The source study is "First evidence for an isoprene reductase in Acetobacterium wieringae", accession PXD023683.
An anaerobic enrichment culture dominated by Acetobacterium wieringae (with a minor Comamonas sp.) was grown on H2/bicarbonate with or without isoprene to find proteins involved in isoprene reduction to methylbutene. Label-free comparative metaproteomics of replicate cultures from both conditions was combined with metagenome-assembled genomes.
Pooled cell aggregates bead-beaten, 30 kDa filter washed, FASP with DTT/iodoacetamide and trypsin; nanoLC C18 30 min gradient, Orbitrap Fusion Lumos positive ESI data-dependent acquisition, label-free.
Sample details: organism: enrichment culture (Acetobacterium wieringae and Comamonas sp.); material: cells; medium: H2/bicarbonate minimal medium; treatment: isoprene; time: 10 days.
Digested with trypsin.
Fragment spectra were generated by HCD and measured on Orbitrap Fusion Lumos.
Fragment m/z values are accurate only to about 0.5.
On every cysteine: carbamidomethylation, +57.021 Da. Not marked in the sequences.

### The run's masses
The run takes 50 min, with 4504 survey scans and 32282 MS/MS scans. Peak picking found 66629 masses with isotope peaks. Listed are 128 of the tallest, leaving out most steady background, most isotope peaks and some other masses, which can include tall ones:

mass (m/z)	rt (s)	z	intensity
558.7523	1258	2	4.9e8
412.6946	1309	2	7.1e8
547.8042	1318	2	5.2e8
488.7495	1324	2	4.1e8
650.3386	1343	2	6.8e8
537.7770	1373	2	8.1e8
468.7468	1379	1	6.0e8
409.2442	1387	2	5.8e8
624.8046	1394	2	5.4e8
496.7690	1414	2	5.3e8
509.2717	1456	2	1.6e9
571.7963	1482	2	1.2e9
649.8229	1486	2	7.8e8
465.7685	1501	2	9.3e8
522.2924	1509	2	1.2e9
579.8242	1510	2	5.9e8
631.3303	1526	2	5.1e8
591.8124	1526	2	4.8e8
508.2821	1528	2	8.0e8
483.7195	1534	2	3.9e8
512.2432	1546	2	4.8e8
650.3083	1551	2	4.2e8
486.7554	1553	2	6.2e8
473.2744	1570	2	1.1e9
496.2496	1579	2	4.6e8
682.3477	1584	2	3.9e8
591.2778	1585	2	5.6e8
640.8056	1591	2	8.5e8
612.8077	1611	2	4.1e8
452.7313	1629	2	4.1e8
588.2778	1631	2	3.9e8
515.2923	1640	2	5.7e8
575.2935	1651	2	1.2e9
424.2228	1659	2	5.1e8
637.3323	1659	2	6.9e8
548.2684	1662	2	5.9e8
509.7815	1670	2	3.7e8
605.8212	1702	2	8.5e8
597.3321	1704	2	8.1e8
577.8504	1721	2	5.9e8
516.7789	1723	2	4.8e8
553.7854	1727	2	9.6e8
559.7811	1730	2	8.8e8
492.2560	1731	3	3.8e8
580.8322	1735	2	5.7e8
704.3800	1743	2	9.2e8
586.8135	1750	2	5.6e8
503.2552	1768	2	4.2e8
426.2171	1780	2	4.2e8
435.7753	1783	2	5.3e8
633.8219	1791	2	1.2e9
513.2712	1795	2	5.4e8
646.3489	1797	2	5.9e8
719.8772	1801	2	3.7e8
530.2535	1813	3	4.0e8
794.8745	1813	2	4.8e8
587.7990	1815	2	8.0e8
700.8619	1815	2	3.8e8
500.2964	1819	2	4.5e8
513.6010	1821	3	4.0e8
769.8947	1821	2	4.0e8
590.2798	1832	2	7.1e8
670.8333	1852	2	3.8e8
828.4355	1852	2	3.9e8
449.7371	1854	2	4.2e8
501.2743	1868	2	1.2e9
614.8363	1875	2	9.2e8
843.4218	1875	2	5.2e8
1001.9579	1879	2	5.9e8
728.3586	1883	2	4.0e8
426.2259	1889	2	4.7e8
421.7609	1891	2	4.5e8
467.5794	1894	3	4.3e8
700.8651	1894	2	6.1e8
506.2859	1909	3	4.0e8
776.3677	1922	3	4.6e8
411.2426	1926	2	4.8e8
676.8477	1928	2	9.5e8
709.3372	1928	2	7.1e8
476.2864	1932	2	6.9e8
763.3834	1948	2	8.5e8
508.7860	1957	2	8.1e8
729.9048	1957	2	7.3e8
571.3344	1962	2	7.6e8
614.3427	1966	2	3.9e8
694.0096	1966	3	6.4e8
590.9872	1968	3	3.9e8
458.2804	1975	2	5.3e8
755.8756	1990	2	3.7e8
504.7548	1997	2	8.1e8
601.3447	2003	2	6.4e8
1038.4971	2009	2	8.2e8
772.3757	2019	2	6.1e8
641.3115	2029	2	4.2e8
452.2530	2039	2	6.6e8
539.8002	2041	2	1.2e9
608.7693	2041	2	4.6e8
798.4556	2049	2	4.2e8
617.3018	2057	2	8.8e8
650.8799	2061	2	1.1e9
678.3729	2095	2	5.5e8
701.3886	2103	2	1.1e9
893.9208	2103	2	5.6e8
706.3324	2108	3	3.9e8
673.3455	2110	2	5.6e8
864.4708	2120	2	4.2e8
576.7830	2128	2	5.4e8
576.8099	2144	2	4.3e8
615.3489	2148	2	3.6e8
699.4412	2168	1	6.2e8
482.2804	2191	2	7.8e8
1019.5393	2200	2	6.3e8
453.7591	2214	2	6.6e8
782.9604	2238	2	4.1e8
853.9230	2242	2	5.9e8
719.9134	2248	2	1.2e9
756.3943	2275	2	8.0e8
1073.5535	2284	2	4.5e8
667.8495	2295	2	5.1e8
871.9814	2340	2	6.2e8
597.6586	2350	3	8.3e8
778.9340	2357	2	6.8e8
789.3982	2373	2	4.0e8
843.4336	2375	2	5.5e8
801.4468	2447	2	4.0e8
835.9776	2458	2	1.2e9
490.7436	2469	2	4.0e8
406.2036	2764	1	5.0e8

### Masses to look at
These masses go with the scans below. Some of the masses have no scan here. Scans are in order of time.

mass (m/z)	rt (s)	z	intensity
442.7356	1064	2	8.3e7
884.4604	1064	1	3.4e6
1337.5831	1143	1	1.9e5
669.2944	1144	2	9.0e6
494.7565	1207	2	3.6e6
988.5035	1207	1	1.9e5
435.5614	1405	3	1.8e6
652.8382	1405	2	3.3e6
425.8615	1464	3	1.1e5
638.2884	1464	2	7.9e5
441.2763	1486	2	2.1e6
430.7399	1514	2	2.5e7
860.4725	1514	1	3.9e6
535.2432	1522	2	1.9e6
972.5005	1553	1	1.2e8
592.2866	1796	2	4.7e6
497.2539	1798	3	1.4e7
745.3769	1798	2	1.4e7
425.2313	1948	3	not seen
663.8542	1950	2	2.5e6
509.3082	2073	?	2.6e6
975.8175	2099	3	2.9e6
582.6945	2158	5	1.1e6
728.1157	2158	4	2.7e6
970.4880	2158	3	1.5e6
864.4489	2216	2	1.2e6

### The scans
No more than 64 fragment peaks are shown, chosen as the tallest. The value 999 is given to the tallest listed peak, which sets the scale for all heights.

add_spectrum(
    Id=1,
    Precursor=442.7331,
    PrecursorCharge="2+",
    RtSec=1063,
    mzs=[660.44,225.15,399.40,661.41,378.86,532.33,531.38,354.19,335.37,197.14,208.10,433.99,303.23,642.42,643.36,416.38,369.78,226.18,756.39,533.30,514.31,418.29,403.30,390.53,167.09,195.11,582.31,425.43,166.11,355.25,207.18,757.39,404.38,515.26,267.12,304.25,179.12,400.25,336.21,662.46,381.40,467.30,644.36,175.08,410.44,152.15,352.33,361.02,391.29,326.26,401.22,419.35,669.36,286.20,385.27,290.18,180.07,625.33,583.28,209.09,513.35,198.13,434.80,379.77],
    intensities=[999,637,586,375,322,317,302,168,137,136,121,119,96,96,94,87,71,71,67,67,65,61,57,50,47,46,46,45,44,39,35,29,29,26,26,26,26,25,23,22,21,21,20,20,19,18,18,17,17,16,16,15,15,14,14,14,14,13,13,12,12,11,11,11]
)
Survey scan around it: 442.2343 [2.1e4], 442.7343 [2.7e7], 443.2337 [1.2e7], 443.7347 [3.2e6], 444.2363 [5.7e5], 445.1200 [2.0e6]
Explained peaks: y2 +RK (303.23), y3 +D (418.29), y4 +I (531.38), y5 +E (660.44), y6^2 +H (399.40), b2 +SH (225.15), b3 +E (354.19), b4 +I (467.30), b5 +D (582.31), y4-NH3 (514.31), y5-H2O (642.42), b2-H2O (207.18), b2-NH3 (208.10), a2 (197.14), precursor-H2O^2 (433.99), b3 M+1 (355.25), y3 M+1 (419.35), y4-NH3 M+1 (515.26), b5 M+1 (583.28), y5 M+1 (661.41)
Top candidate: SHEIDRK (very high)

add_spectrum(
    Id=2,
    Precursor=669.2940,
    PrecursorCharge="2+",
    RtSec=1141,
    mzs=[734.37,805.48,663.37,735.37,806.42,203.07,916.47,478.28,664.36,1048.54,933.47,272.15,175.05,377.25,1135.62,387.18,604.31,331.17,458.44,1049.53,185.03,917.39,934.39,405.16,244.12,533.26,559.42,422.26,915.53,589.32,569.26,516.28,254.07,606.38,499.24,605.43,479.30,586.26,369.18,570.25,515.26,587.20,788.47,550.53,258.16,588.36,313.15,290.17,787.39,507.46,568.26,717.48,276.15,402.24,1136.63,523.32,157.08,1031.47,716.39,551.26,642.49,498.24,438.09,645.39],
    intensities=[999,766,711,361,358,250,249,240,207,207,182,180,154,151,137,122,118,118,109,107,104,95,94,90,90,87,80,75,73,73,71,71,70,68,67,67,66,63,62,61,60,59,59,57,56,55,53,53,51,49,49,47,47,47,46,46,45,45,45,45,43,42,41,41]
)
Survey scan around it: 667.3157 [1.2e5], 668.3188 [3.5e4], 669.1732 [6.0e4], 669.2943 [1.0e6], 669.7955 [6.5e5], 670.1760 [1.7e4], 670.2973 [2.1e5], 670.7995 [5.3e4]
Explained peaks: y2 +EK (276.15), y3 +T (377.25), y4 +T (478.28), y5 +Q (606.38), y6 +G (663.37), y7 +A (734.37), y8 +A (805.48), y9 +Q (933.47), y10 +D (1048.54), y11 +S (1135.62), y11^2 (568.26), b2 +DS (203.07), b3 +S (290.17), b4 +D (405.16), b5 +Q (533.26), b6 +A (604.31), y2-H2O (258.16), y5-NH3 (589.32), y6-H2O (645.39), y7-H2O (716.39), y8-H2O (787.39), y8-NH3 (788.47), y9-H2O (915.53), y9-NH3 (916.47), y9-H2O^2 (458.44), y10-NH3 (1031.47), y11-H2O^2 (559.42), b2-H2O (185.03), b3-H2O (272.15), b4-H2O (387.18), b5-H2O (515.26), b5-NH3 (516.28), b6-H2O (586.26), a2 (175.05), y4 M+1 (479.30), y6 M+1 (664.36), y7 M+1 (735.37), y8 M+1 (806.42), y9-NH3 M+1 (917.39), y9 M+1 (934.39), y10 M+1 (1049.53), y11 M+1 (1136.63)
Top candidate: DSSDQAAGQTTEK (very high)

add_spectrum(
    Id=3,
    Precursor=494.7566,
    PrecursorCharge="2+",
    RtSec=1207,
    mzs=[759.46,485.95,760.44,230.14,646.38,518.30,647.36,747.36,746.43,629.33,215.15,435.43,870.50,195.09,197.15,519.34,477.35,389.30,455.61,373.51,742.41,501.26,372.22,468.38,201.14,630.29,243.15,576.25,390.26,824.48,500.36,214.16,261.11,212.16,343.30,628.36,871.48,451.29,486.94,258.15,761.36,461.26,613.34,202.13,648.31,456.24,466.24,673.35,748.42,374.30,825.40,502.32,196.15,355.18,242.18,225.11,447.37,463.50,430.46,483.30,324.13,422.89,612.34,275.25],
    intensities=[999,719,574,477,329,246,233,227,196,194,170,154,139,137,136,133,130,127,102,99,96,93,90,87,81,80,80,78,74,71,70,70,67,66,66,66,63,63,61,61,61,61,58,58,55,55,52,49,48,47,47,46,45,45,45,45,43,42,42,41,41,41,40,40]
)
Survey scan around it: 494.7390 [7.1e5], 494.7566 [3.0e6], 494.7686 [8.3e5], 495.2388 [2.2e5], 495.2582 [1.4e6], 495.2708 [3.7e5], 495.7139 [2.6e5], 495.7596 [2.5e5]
Explained peaks: y2 +QK (275.25), y3 +N (389.30), y4 +E (518.30), y5 +Q (646.38), y6 +L (759.46), b2 +TQ (230.14), b3 +L (343.30), y2-NH3 (258.15), y3-NH3 (372.22), y4-H2O (500.36), y4-NH3 (501.26), y5-H2O (628.36), y5-NH3 (629.33), y6-NH3 (742.41), y7-NH3 (870.50), y7-H2O^2 (435.43), b2-H2O (212.16), b7-H2O (824.48), precursor-H2O^2 (485.95), y5-NH3 M+1 (630.29), y6 M+1 (760.44), y7-NH3 M+1 (871.48)
Top candidate: TQLQENQK (high)

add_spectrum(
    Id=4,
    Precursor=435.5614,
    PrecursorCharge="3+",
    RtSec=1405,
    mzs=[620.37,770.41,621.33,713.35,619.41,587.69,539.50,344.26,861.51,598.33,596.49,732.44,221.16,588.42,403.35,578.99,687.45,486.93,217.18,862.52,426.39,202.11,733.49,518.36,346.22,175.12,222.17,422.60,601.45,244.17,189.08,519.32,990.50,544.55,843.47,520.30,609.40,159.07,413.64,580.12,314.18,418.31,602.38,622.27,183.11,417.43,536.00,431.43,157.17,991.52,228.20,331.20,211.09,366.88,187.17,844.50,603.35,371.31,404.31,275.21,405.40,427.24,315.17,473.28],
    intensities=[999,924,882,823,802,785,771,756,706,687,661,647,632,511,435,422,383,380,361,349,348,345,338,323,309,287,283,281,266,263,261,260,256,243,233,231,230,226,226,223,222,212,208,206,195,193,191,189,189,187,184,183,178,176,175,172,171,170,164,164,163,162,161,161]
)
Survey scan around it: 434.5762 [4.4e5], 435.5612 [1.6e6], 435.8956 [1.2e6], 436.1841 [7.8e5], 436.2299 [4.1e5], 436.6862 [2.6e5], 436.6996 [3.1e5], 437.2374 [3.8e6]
Explained peaks: y2 +QK (275.21), y3 +K (403.35), y4 +D (518.36), y5 +T (619.41), y6 +L (732.44), y6^2 (366.88), y7 +E (861.51), y7^2 (431.43), y8 +E (990.50), y8^3 (331.20), y9^2 +S (539.50), y10^2 +N (596.49), b2 +IN (228.20), y7-H2O (843.47), y3 M+1 (404.31), y6 M+1 (733.49), y7 M+1 (862.52), y8 M+1 (991.52)
Top candidate: INSEELTDKQK (very high)

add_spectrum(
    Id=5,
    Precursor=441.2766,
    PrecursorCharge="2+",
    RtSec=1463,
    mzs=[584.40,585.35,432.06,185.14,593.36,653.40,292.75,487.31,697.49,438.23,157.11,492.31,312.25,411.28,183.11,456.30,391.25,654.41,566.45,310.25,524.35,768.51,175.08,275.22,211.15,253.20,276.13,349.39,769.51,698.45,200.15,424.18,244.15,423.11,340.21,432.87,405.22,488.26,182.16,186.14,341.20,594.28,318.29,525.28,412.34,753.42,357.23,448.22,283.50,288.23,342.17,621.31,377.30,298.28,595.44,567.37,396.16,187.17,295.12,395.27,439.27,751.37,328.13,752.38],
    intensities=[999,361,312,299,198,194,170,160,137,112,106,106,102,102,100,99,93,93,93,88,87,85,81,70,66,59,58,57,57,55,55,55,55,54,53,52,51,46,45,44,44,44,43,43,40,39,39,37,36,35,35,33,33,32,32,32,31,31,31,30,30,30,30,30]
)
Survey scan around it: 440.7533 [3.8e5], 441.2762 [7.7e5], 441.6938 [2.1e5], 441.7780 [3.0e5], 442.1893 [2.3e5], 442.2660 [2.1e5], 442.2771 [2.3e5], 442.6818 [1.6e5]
Explained peaks: y2 +KK (275.22), y4 +PD (487.31), y5 +P (584.40), y5^2 (292.75), y6 +I (697.49), y7 +A (768.51), b2 +LA (185.14), b3 +I (298.28), b4 +P (395.27), b5 +P (492.31), y5-H2O (566.45), b4-H2O (377.30), a2 (157.11), precursor-H2O^2 (432.06), y4 M+1 (488.26), y5 M+1 (585.35), y6 M+1 (698.45)
Top candidate: LAIPPDKK (very high)

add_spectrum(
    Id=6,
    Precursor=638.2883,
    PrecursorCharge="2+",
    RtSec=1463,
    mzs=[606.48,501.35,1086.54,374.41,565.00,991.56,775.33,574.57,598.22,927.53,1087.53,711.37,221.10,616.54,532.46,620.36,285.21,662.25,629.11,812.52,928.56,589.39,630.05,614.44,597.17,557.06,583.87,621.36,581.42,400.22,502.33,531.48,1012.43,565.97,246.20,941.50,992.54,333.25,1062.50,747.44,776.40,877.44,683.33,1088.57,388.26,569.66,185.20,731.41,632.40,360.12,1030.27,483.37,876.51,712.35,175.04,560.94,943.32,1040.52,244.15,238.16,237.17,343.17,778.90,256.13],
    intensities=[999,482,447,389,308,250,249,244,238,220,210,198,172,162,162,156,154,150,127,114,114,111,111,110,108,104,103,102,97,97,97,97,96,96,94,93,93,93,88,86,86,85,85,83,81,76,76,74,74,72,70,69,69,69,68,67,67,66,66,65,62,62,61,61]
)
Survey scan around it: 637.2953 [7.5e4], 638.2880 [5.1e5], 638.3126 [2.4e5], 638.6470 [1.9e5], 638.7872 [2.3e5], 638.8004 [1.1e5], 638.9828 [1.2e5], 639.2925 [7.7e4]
Explained peaks: y2 +VK (246.20), y3 +S (333.25), y5 +PA (501.35), y6 +I (614.44), y8 +M[Oxidation]D (876.51), y9 +D (991.56), y10^2 +H (565.00), b2 +M[Oxidation]H (285.21), b3 +D (400.22), b5 +M[Oxidation]D (662.25), b6 +I (775.33), b8 +PA (943.32), y5-H2O (483.37), b9-H2O (1012.43), y5 M+1 (502.33), b6 M+1 (776.40), y9 M+1 (992.54)
Top candidate: M[Oxidation]HDM[Oxidation]DIPASVK (very high)

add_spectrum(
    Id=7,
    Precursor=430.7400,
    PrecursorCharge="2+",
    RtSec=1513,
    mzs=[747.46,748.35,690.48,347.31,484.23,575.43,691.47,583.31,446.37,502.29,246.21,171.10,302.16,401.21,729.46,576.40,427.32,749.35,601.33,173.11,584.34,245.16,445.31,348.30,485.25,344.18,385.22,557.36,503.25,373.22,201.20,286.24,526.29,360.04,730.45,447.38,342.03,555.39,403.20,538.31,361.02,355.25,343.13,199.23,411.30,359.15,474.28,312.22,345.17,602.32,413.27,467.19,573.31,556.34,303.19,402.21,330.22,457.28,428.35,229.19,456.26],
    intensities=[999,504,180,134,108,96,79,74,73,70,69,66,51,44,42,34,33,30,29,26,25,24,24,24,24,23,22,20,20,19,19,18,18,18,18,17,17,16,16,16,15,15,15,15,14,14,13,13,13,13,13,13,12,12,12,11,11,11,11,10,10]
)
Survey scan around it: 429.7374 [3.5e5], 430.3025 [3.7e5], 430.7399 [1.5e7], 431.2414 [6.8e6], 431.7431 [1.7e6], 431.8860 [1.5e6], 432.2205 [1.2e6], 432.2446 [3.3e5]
Explained peaks: y2 +VK (246.21), y3 +T (347.31), y4 +V (446.37), y5 +E (575.43), y6 +D (690.48), y7 +G (747.46), b2 +IG (171.10), y5-H2O (557.36), y7-H2O (729.46), y4 M+1 (447.38), y5 M+1 (576.40), y6 M+1 (691.47), y7 M+1 (748.35)
Top candidate: IGDEVTVK (high)

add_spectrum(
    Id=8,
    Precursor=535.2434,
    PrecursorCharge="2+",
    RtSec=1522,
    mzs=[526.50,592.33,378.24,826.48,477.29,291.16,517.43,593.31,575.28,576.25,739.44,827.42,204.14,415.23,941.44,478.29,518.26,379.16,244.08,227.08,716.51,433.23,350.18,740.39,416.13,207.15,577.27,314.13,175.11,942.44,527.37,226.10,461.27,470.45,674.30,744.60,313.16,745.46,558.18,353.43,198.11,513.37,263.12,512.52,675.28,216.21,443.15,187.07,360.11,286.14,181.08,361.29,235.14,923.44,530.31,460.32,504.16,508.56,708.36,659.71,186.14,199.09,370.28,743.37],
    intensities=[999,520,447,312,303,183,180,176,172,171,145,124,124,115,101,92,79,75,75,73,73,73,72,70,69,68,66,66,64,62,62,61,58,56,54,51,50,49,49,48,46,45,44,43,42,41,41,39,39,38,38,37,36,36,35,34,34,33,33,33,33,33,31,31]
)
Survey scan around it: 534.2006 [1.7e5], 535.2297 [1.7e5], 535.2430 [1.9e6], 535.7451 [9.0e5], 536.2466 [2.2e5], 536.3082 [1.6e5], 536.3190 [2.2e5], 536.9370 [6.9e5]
Explained peaks: y2 +GK (204.14), y3 +S (291.16), y4 +S (378.24), y5 +V (477.29), y6 +D (592.33), y7 +F (739.44), y8 +S (826.48), y9 +D (941.44), b2 +QD (244.08), y2-H2O (186.14), b2-H2O (226.10), b2-NH3 (227.08), b3-H2O (313.16), b3-NH3 (314.13), b4-NH3 (461.27), b6-H2O (674.30), a2 (216.21), b5-H2O or y6-NH3 (575.28), precursor-H2O^2 (526.50), y4 M+1 (379.16), y7 M+1 (740.39), y8 M+1 (827.42), y9 M+1 (942.44)
Top candidate: QDSFDVSSGK (very high)

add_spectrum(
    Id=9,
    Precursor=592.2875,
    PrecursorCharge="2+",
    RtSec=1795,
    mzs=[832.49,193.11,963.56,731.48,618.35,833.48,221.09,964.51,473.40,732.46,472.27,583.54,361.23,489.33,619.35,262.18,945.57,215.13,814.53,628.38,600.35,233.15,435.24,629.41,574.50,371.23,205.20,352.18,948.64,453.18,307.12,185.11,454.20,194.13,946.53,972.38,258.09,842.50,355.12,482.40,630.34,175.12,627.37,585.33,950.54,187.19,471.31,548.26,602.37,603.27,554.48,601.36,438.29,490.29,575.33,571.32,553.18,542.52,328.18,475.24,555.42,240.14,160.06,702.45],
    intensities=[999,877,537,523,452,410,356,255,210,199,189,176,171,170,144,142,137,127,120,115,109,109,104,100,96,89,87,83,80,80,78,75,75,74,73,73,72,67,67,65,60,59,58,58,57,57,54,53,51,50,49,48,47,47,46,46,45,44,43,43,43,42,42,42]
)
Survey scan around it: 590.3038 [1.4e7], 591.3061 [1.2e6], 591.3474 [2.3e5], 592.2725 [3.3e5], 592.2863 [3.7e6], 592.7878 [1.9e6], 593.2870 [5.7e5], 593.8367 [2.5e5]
Explained peaks: y2 +DK (262.18), y3 +V (361.23), y4 +Q (489.33), y5 +E (618.35), y6 +I (731.48), y7 +T (832.49), y8 +M (963.56), y8^2 (482.40), b2 +GY (221.09), b3 +M (352.18), b4 +T (453.18), y4-H2O (471.31), y4-NH3 (472.27), y5-H2O (600.35), y7-H2O (814.53), y8-H2O (945.57), y8-H2O^2 (473.40), b4-H2O (435.24), b5-H2O (548.26), a2 (193.11), precursor-H2O^2 (583.54), y4 M+1 (490.29), y5 M+1 (619.35), y6 M+1 (732.46), y7 M+1 (833.48), y8 M+1 (964.51)
Top candidate: GYMTIEQVDK (very high)

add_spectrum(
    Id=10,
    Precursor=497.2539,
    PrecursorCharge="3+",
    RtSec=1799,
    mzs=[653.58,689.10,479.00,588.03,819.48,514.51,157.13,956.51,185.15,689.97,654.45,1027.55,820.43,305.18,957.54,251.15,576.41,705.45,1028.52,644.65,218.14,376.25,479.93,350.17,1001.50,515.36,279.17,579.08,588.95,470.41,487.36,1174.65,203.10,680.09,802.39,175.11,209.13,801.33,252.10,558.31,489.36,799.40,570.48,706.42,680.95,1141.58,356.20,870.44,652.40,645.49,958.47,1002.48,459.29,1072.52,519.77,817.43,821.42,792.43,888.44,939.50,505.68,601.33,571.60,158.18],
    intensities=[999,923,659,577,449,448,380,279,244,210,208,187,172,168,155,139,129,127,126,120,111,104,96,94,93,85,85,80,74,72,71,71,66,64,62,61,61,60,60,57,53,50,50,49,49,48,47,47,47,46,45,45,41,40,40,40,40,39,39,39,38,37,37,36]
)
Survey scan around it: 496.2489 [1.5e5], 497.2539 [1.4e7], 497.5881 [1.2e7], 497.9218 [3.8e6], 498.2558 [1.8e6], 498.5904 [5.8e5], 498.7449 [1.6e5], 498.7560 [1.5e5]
Explained peaks: y2 +AK (218.14), y3 +S (305.18), y4 +A (376.25), y5 +L (489.36), y6 +S (576.41), y7 +E (705.45), y8 +N (819.48), y9 +H (956.51), y9^2 (479.00), y10 +A (1027.55), y10^2 (514.51), y11 +F (1174.65), y11^2 (588.03), y12^2 +M (653.58), y13^2 +A (689.10), b2 +LA (185.15), b9 (1001.50), y8-NH3 (802.39), y9-NH3 (939.50), a2 (157.13), y7 M+1 (706.42), y8 M+1 (820.43), y9 M+1 (957.54), b9 M+1 (1002.48), y10 M+1 (1028.52)
Top candidate: LAMFAHNESLASAK (very high)

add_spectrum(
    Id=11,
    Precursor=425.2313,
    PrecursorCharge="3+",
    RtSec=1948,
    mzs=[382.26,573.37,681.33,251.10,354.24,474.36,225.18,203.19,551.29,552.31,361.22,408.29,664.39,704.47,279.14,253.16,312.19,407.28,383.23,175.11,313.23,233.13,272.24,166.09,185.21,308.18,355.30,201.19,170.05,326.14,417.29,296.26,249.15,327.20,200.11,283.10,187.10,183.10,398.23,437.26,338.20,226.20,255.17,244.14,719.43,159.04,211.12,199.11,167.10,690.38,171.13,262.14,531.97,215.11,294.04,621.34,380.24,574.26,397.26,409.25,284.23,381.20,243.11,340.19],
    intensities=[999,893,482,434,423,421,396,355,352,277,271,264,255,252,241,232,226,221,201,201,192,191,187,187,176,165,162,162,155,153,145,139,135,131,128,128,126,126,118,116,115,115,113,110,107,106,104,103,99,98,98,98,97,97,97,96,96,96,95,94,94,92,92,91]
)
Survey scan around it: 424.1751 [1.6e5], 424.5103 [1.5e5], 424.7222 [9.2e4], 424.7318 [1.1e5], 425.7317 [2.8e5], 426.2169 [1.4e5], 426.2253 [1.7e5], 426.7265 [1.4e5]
Explained peaks: nothing assigned
Top candidate: no confident match

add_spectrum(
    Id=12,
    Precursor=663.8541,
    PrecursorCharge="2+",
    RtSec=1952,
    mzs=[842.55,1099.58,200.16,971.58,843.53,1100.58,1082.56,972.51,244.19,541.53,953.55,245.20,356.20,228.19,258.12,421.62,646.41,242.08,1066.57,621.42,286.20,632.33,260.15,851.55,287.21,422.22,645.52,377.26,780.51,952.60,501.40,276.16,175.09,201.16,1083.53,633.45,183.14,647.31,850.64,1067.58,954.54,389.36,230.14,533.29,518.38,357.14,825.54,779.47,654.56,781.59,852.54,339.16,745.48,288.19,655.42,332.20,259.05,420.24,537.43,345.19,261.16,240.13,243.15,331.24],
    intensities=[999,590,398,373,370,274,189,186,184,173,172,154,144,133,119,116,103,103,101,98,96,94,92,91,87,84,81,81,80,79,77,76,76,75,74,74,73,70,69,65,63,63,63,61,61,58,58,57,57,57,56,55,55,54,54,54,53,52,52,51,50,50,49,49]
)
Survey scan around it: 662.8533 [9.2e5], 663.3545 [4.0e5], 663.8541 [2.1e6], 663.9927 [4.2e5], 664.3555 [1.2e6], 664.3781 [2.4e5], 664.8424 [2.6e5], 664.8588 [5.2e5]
Explained peaks: y1 +R (175.09), y2 +T (276.16), y3 +L (389.36), y4 +E (518.38), y5 +N (632.33), y6 +L (745.48), y7 +P (842.55), y7^2 (421.62), y8 +E (971.58), y9 +Q (1099.58), b2 +NI (228.19), b3 +Q (356.20), y2-H2O (258.12), y7-NH3 (825.54), y8-H2O (953.55), y9-NH3 (1082.56), y9-H2O^2 (541.53), b3-NH3 (339.16), a2 (200.16), y7 M+1 (843.53), y8 M+1 (972.51), y9-NH3 M+1 (1083.53), y9 M+1 (1100.58)
Top candidate: NIQEPLNELTR (very high)

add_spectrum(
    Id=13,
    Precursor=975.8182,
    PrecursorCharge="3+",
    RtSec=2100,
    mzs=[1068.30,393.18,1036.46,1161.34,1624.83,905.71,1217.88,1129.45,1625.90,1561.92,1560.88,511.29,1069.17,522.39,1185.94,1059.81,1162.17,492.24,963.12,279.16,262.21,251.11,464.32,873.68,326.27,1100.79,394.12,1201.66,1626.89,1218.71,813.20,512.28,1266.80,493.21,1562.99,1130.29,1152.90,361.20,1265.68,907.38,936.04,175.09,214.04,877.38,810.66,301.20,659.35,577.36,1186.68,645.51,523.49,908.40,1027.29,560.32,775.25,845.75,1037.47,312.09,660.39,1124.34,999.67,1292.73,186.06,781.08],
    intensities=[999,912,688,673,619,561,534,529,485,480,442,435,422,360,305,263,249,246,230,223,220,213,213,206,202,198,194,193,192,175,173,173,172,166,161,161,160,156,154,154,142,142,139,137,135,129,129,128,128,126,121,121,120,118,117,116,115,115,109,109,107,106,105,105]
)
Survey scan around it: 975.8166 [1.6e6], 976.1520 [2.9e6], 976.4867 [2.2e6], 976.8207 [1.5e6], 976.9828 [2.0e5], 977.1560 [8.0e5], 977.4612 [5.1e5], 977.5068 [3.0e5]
Explained peaks: y1 +R (175.09), y2 +H (312.09), y4 +PI (522.39), y5 +H (659.35), y7 +TM[Oxidation] (907.38), y11 (1265.68), y14 +PFD (1624.83), y14^2 (813.20), y16^2 +GK (905.71), y17^2 +D (963.12), y19^2 +PI (1068.30), y21^2 +GE (1161.34), y22^2 +L (1217.88), b2 +MF (279.16), b3 +N (393.18), b4 +V (492.24), a2 (251.11), a5 (577.36), y15^2 or y24-H2O^3 (877.38), b3 M+1 (394.12), y4 M+1 (523.49), y14 M+1 (1625.90)
Top candidate: MFNVLGEPIDGKPFDTTGVTM[Oxidation]HPIHR (very high)

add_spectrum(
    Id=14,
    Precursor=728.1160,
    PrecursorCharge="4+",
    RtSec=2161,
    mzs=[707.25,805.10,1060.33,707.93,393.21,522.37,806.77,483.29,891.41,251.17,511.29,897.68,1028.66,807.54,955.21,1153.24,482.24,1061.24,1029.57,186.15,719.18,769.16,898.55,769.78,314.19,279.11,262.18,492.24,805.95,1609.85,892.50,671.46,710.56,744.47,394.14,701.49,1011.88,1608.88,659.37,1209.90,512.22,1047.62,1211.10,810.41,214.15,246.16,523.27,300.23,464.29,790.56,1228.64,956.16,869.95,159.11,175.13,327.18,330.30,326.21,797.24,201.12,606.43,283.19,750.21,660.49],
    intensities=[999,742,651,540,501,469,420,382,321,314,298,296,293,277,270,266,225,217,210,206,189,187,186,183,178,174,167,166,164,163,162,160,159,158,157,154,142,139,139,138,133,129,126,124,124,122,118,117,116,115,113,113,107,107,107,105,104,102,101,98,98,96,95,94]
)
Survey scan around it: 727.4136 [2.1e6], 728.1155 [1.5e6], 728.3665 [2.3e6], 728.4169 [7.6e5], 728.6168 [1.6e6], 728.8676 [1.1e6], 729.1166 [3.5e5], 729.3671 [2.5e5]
Compared with scan 13, this peptide measures about 16.00 Da lighter. Recurring here: scan 13's b2, b3, b4, y1, y4 and y5. Shifted by that mass, divided by the ion's charge: scan 13's y7 to 891.41, y14 to 1608.88, y14^2 to 805.10, y16^2 to 897.68, y17^2 to 955.21.
Explained peaks: y1 +R (175.13), y4 +PIH (522.37), y5 +H (659.37), y5^2 (330.30), y6 +M (790.56), y7 +T (891.41), y9 +GV (1047.62), y14 (1608.88), y14^2 (805.10), y16^2 +GK (897.68), y17^2 +D (955.21), y18^2 +I (1011.88), y19^2 +P (1060.33), y19^3 (707.25), y20^3 +E (750.21), y21^2 +G (1153.24), y21^3 (769.16), y22^2 +L (1209.90), y22^3 (806.77), b2 +MF (279.11), b3 +N (393.21), b4 +V (492.24), a2 (251.17), a4 (464.29), b3 M+1 (394.14), y4 M+1 (523.27), y7 M+1 (892.50), y14 M+1 (1609.85)
Top candidate: MFNVLGEPIDGKPFDTTGVTMHPIHR (very high)

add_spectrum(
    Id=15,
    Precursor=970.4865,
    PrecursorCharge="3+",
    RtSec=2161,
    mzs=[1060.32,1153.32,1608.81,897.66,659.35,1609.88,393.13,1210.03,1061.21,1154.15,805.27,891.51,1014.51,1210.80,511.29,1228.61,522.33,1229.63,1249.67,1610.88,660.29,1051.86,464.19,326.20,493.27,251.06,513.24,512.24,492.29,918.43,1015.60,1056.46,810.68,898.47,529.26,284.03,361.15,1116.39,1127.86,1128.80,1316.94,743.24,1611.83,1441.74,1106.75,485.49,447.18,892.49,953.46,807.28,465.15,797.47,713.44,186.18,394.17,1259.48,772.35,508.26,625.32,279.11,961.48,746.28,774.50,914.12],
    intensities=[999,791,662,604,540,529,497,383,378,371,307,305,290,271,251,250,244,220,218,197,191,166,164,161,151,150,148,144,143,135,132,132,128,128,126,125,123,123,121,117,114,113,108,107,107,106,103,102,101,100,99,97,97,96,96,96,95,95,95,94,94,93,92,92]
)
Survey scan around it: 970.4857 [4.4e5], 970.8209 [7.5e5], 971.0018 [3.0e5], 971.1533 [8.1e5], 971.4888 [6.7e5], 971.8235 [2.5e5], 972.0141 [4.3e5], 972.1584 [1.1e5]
Same neutral mass as scan 14, in a different charge state and at about the same time. The peaks in common include that scan's y5, y7, y14, y14^2, y16^2, y19^2, y21^2 and y22^2.
Explained peaks: y4 (522.33), y5 +H (659.35), y7 +TM (891.51), y11 (1249.67), y11^2 (625.32), y14 +PFD (1608.81), y14^2 (805.27), y16^2 +GK (897.66), y19^2 +PID (1060.32), y21^2 +GE (1153.32), y22^2 +L (1210.03), y23^2 +V (1259.48), b2 +MF (279.11), b3 +N (393.13), b4 +V (492.29), y6-H2O (772.35), a2 (251.06), b3 M+1 (394.17), y5 M+1 (660.29), y7 M+1 (892.49), y14 M+1 (1609.88)
Top candidate: MFNVLGEPIDGKPFDTTGVTMHPIHR (high)

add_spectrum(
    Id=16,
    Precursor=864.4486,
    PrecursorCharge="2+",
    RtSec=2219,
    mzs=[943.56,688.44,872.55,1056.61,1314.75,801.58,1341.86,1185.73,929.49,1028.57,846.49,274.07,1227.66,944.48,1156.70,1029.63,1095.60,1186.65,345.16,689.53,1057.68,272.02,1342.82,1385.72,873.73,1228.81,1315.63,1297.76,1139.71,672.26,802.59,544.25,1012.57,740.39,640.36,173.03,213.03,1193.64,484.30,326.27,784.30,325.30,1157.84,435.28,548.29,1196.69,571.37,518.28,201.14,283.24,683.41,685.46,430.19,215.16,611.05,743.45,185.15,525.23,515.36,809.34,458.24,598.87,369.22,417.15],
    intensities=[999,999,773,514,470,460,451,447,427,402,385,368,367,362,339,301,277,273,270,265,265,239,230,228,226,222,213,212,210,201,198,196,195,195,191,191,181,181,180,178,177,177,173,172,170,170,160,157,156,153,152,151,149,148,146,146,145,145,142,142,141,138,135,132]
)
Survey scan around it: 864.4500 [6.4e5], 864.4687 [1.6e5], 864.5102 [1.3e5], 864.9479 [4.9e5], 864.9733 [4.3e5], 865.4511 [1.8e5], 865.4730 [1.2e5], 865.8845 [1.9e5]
Explained peaks: y3 +GIR (345.16), y4 +L (458.24), y5 +L (571.37), y6 +N (685.46), y8 +ED (929.49), y9 +V (1028.57), y10 +Q (1156.70), y11 +A (1227.66), y12 +N (1341.86), b3 +TGD (274.07), b4-H2O (369.22), b5-NH3 (484.30), a6 (544.25), a7 (672.26), y9 M+1 (1029.63), y10 M+1 (1157.84), y11 M+1 (1228.81), y12 M+1 (1342.82)
Top candidate: TGDINAQVEDNLLGIR (very high)

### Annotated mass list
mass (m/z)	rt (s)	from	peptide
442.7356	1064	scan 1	SHEIDRK
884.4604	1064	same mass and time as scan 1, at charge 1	SHEIDRK
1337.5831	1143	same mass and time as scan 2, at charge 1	DSSDQAAGQTTEK
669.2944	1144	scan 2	DSSDQAAGQTTEK
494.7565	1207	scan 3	TQLQENQK
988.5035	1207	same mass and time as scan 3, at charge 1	TQLQENQK
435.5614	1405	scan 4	INSEELTDKQK
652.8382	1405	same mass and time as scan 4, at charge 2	INSEELTDKQK
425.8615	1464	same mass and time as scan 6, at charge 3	M[Oxidation]HDM[Oxidation]DIPASVK
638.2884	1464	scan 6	M[Oxidation]HDM[Oxidation]DIPASVK
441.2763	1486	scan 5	LAIPPDKK
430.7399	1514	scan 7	IGDEVTVK
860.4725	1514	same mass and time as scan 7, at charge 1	IGDEVTVK
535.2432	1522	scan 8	QDSFDVSSGK
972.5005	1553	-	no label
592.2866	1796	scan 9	GYMTIEQVDK
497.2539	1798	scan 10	LAMFAHNESLASAK
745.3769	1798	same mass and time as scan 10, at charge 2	LAMFAHNESLASAK
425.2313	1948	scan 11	no label
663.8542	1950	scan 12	NIQEPLNELTR
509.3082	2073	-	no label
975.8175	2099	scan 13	MFNVLGEPIDGKPFDTTGVTM[Oxidation]HPIHR
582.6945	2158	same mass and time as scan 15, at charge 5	MFNVLGEPIDGKPFDTTGVTMHPIHR
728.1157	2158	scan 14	MFNVLGEPIDGKPFDTTGVTMHPIHR
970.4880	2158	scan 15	MFNVLGEPIDGKPFDTTGVTMHPIHR
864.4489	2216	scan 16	TGDINAQVEDNLLGIR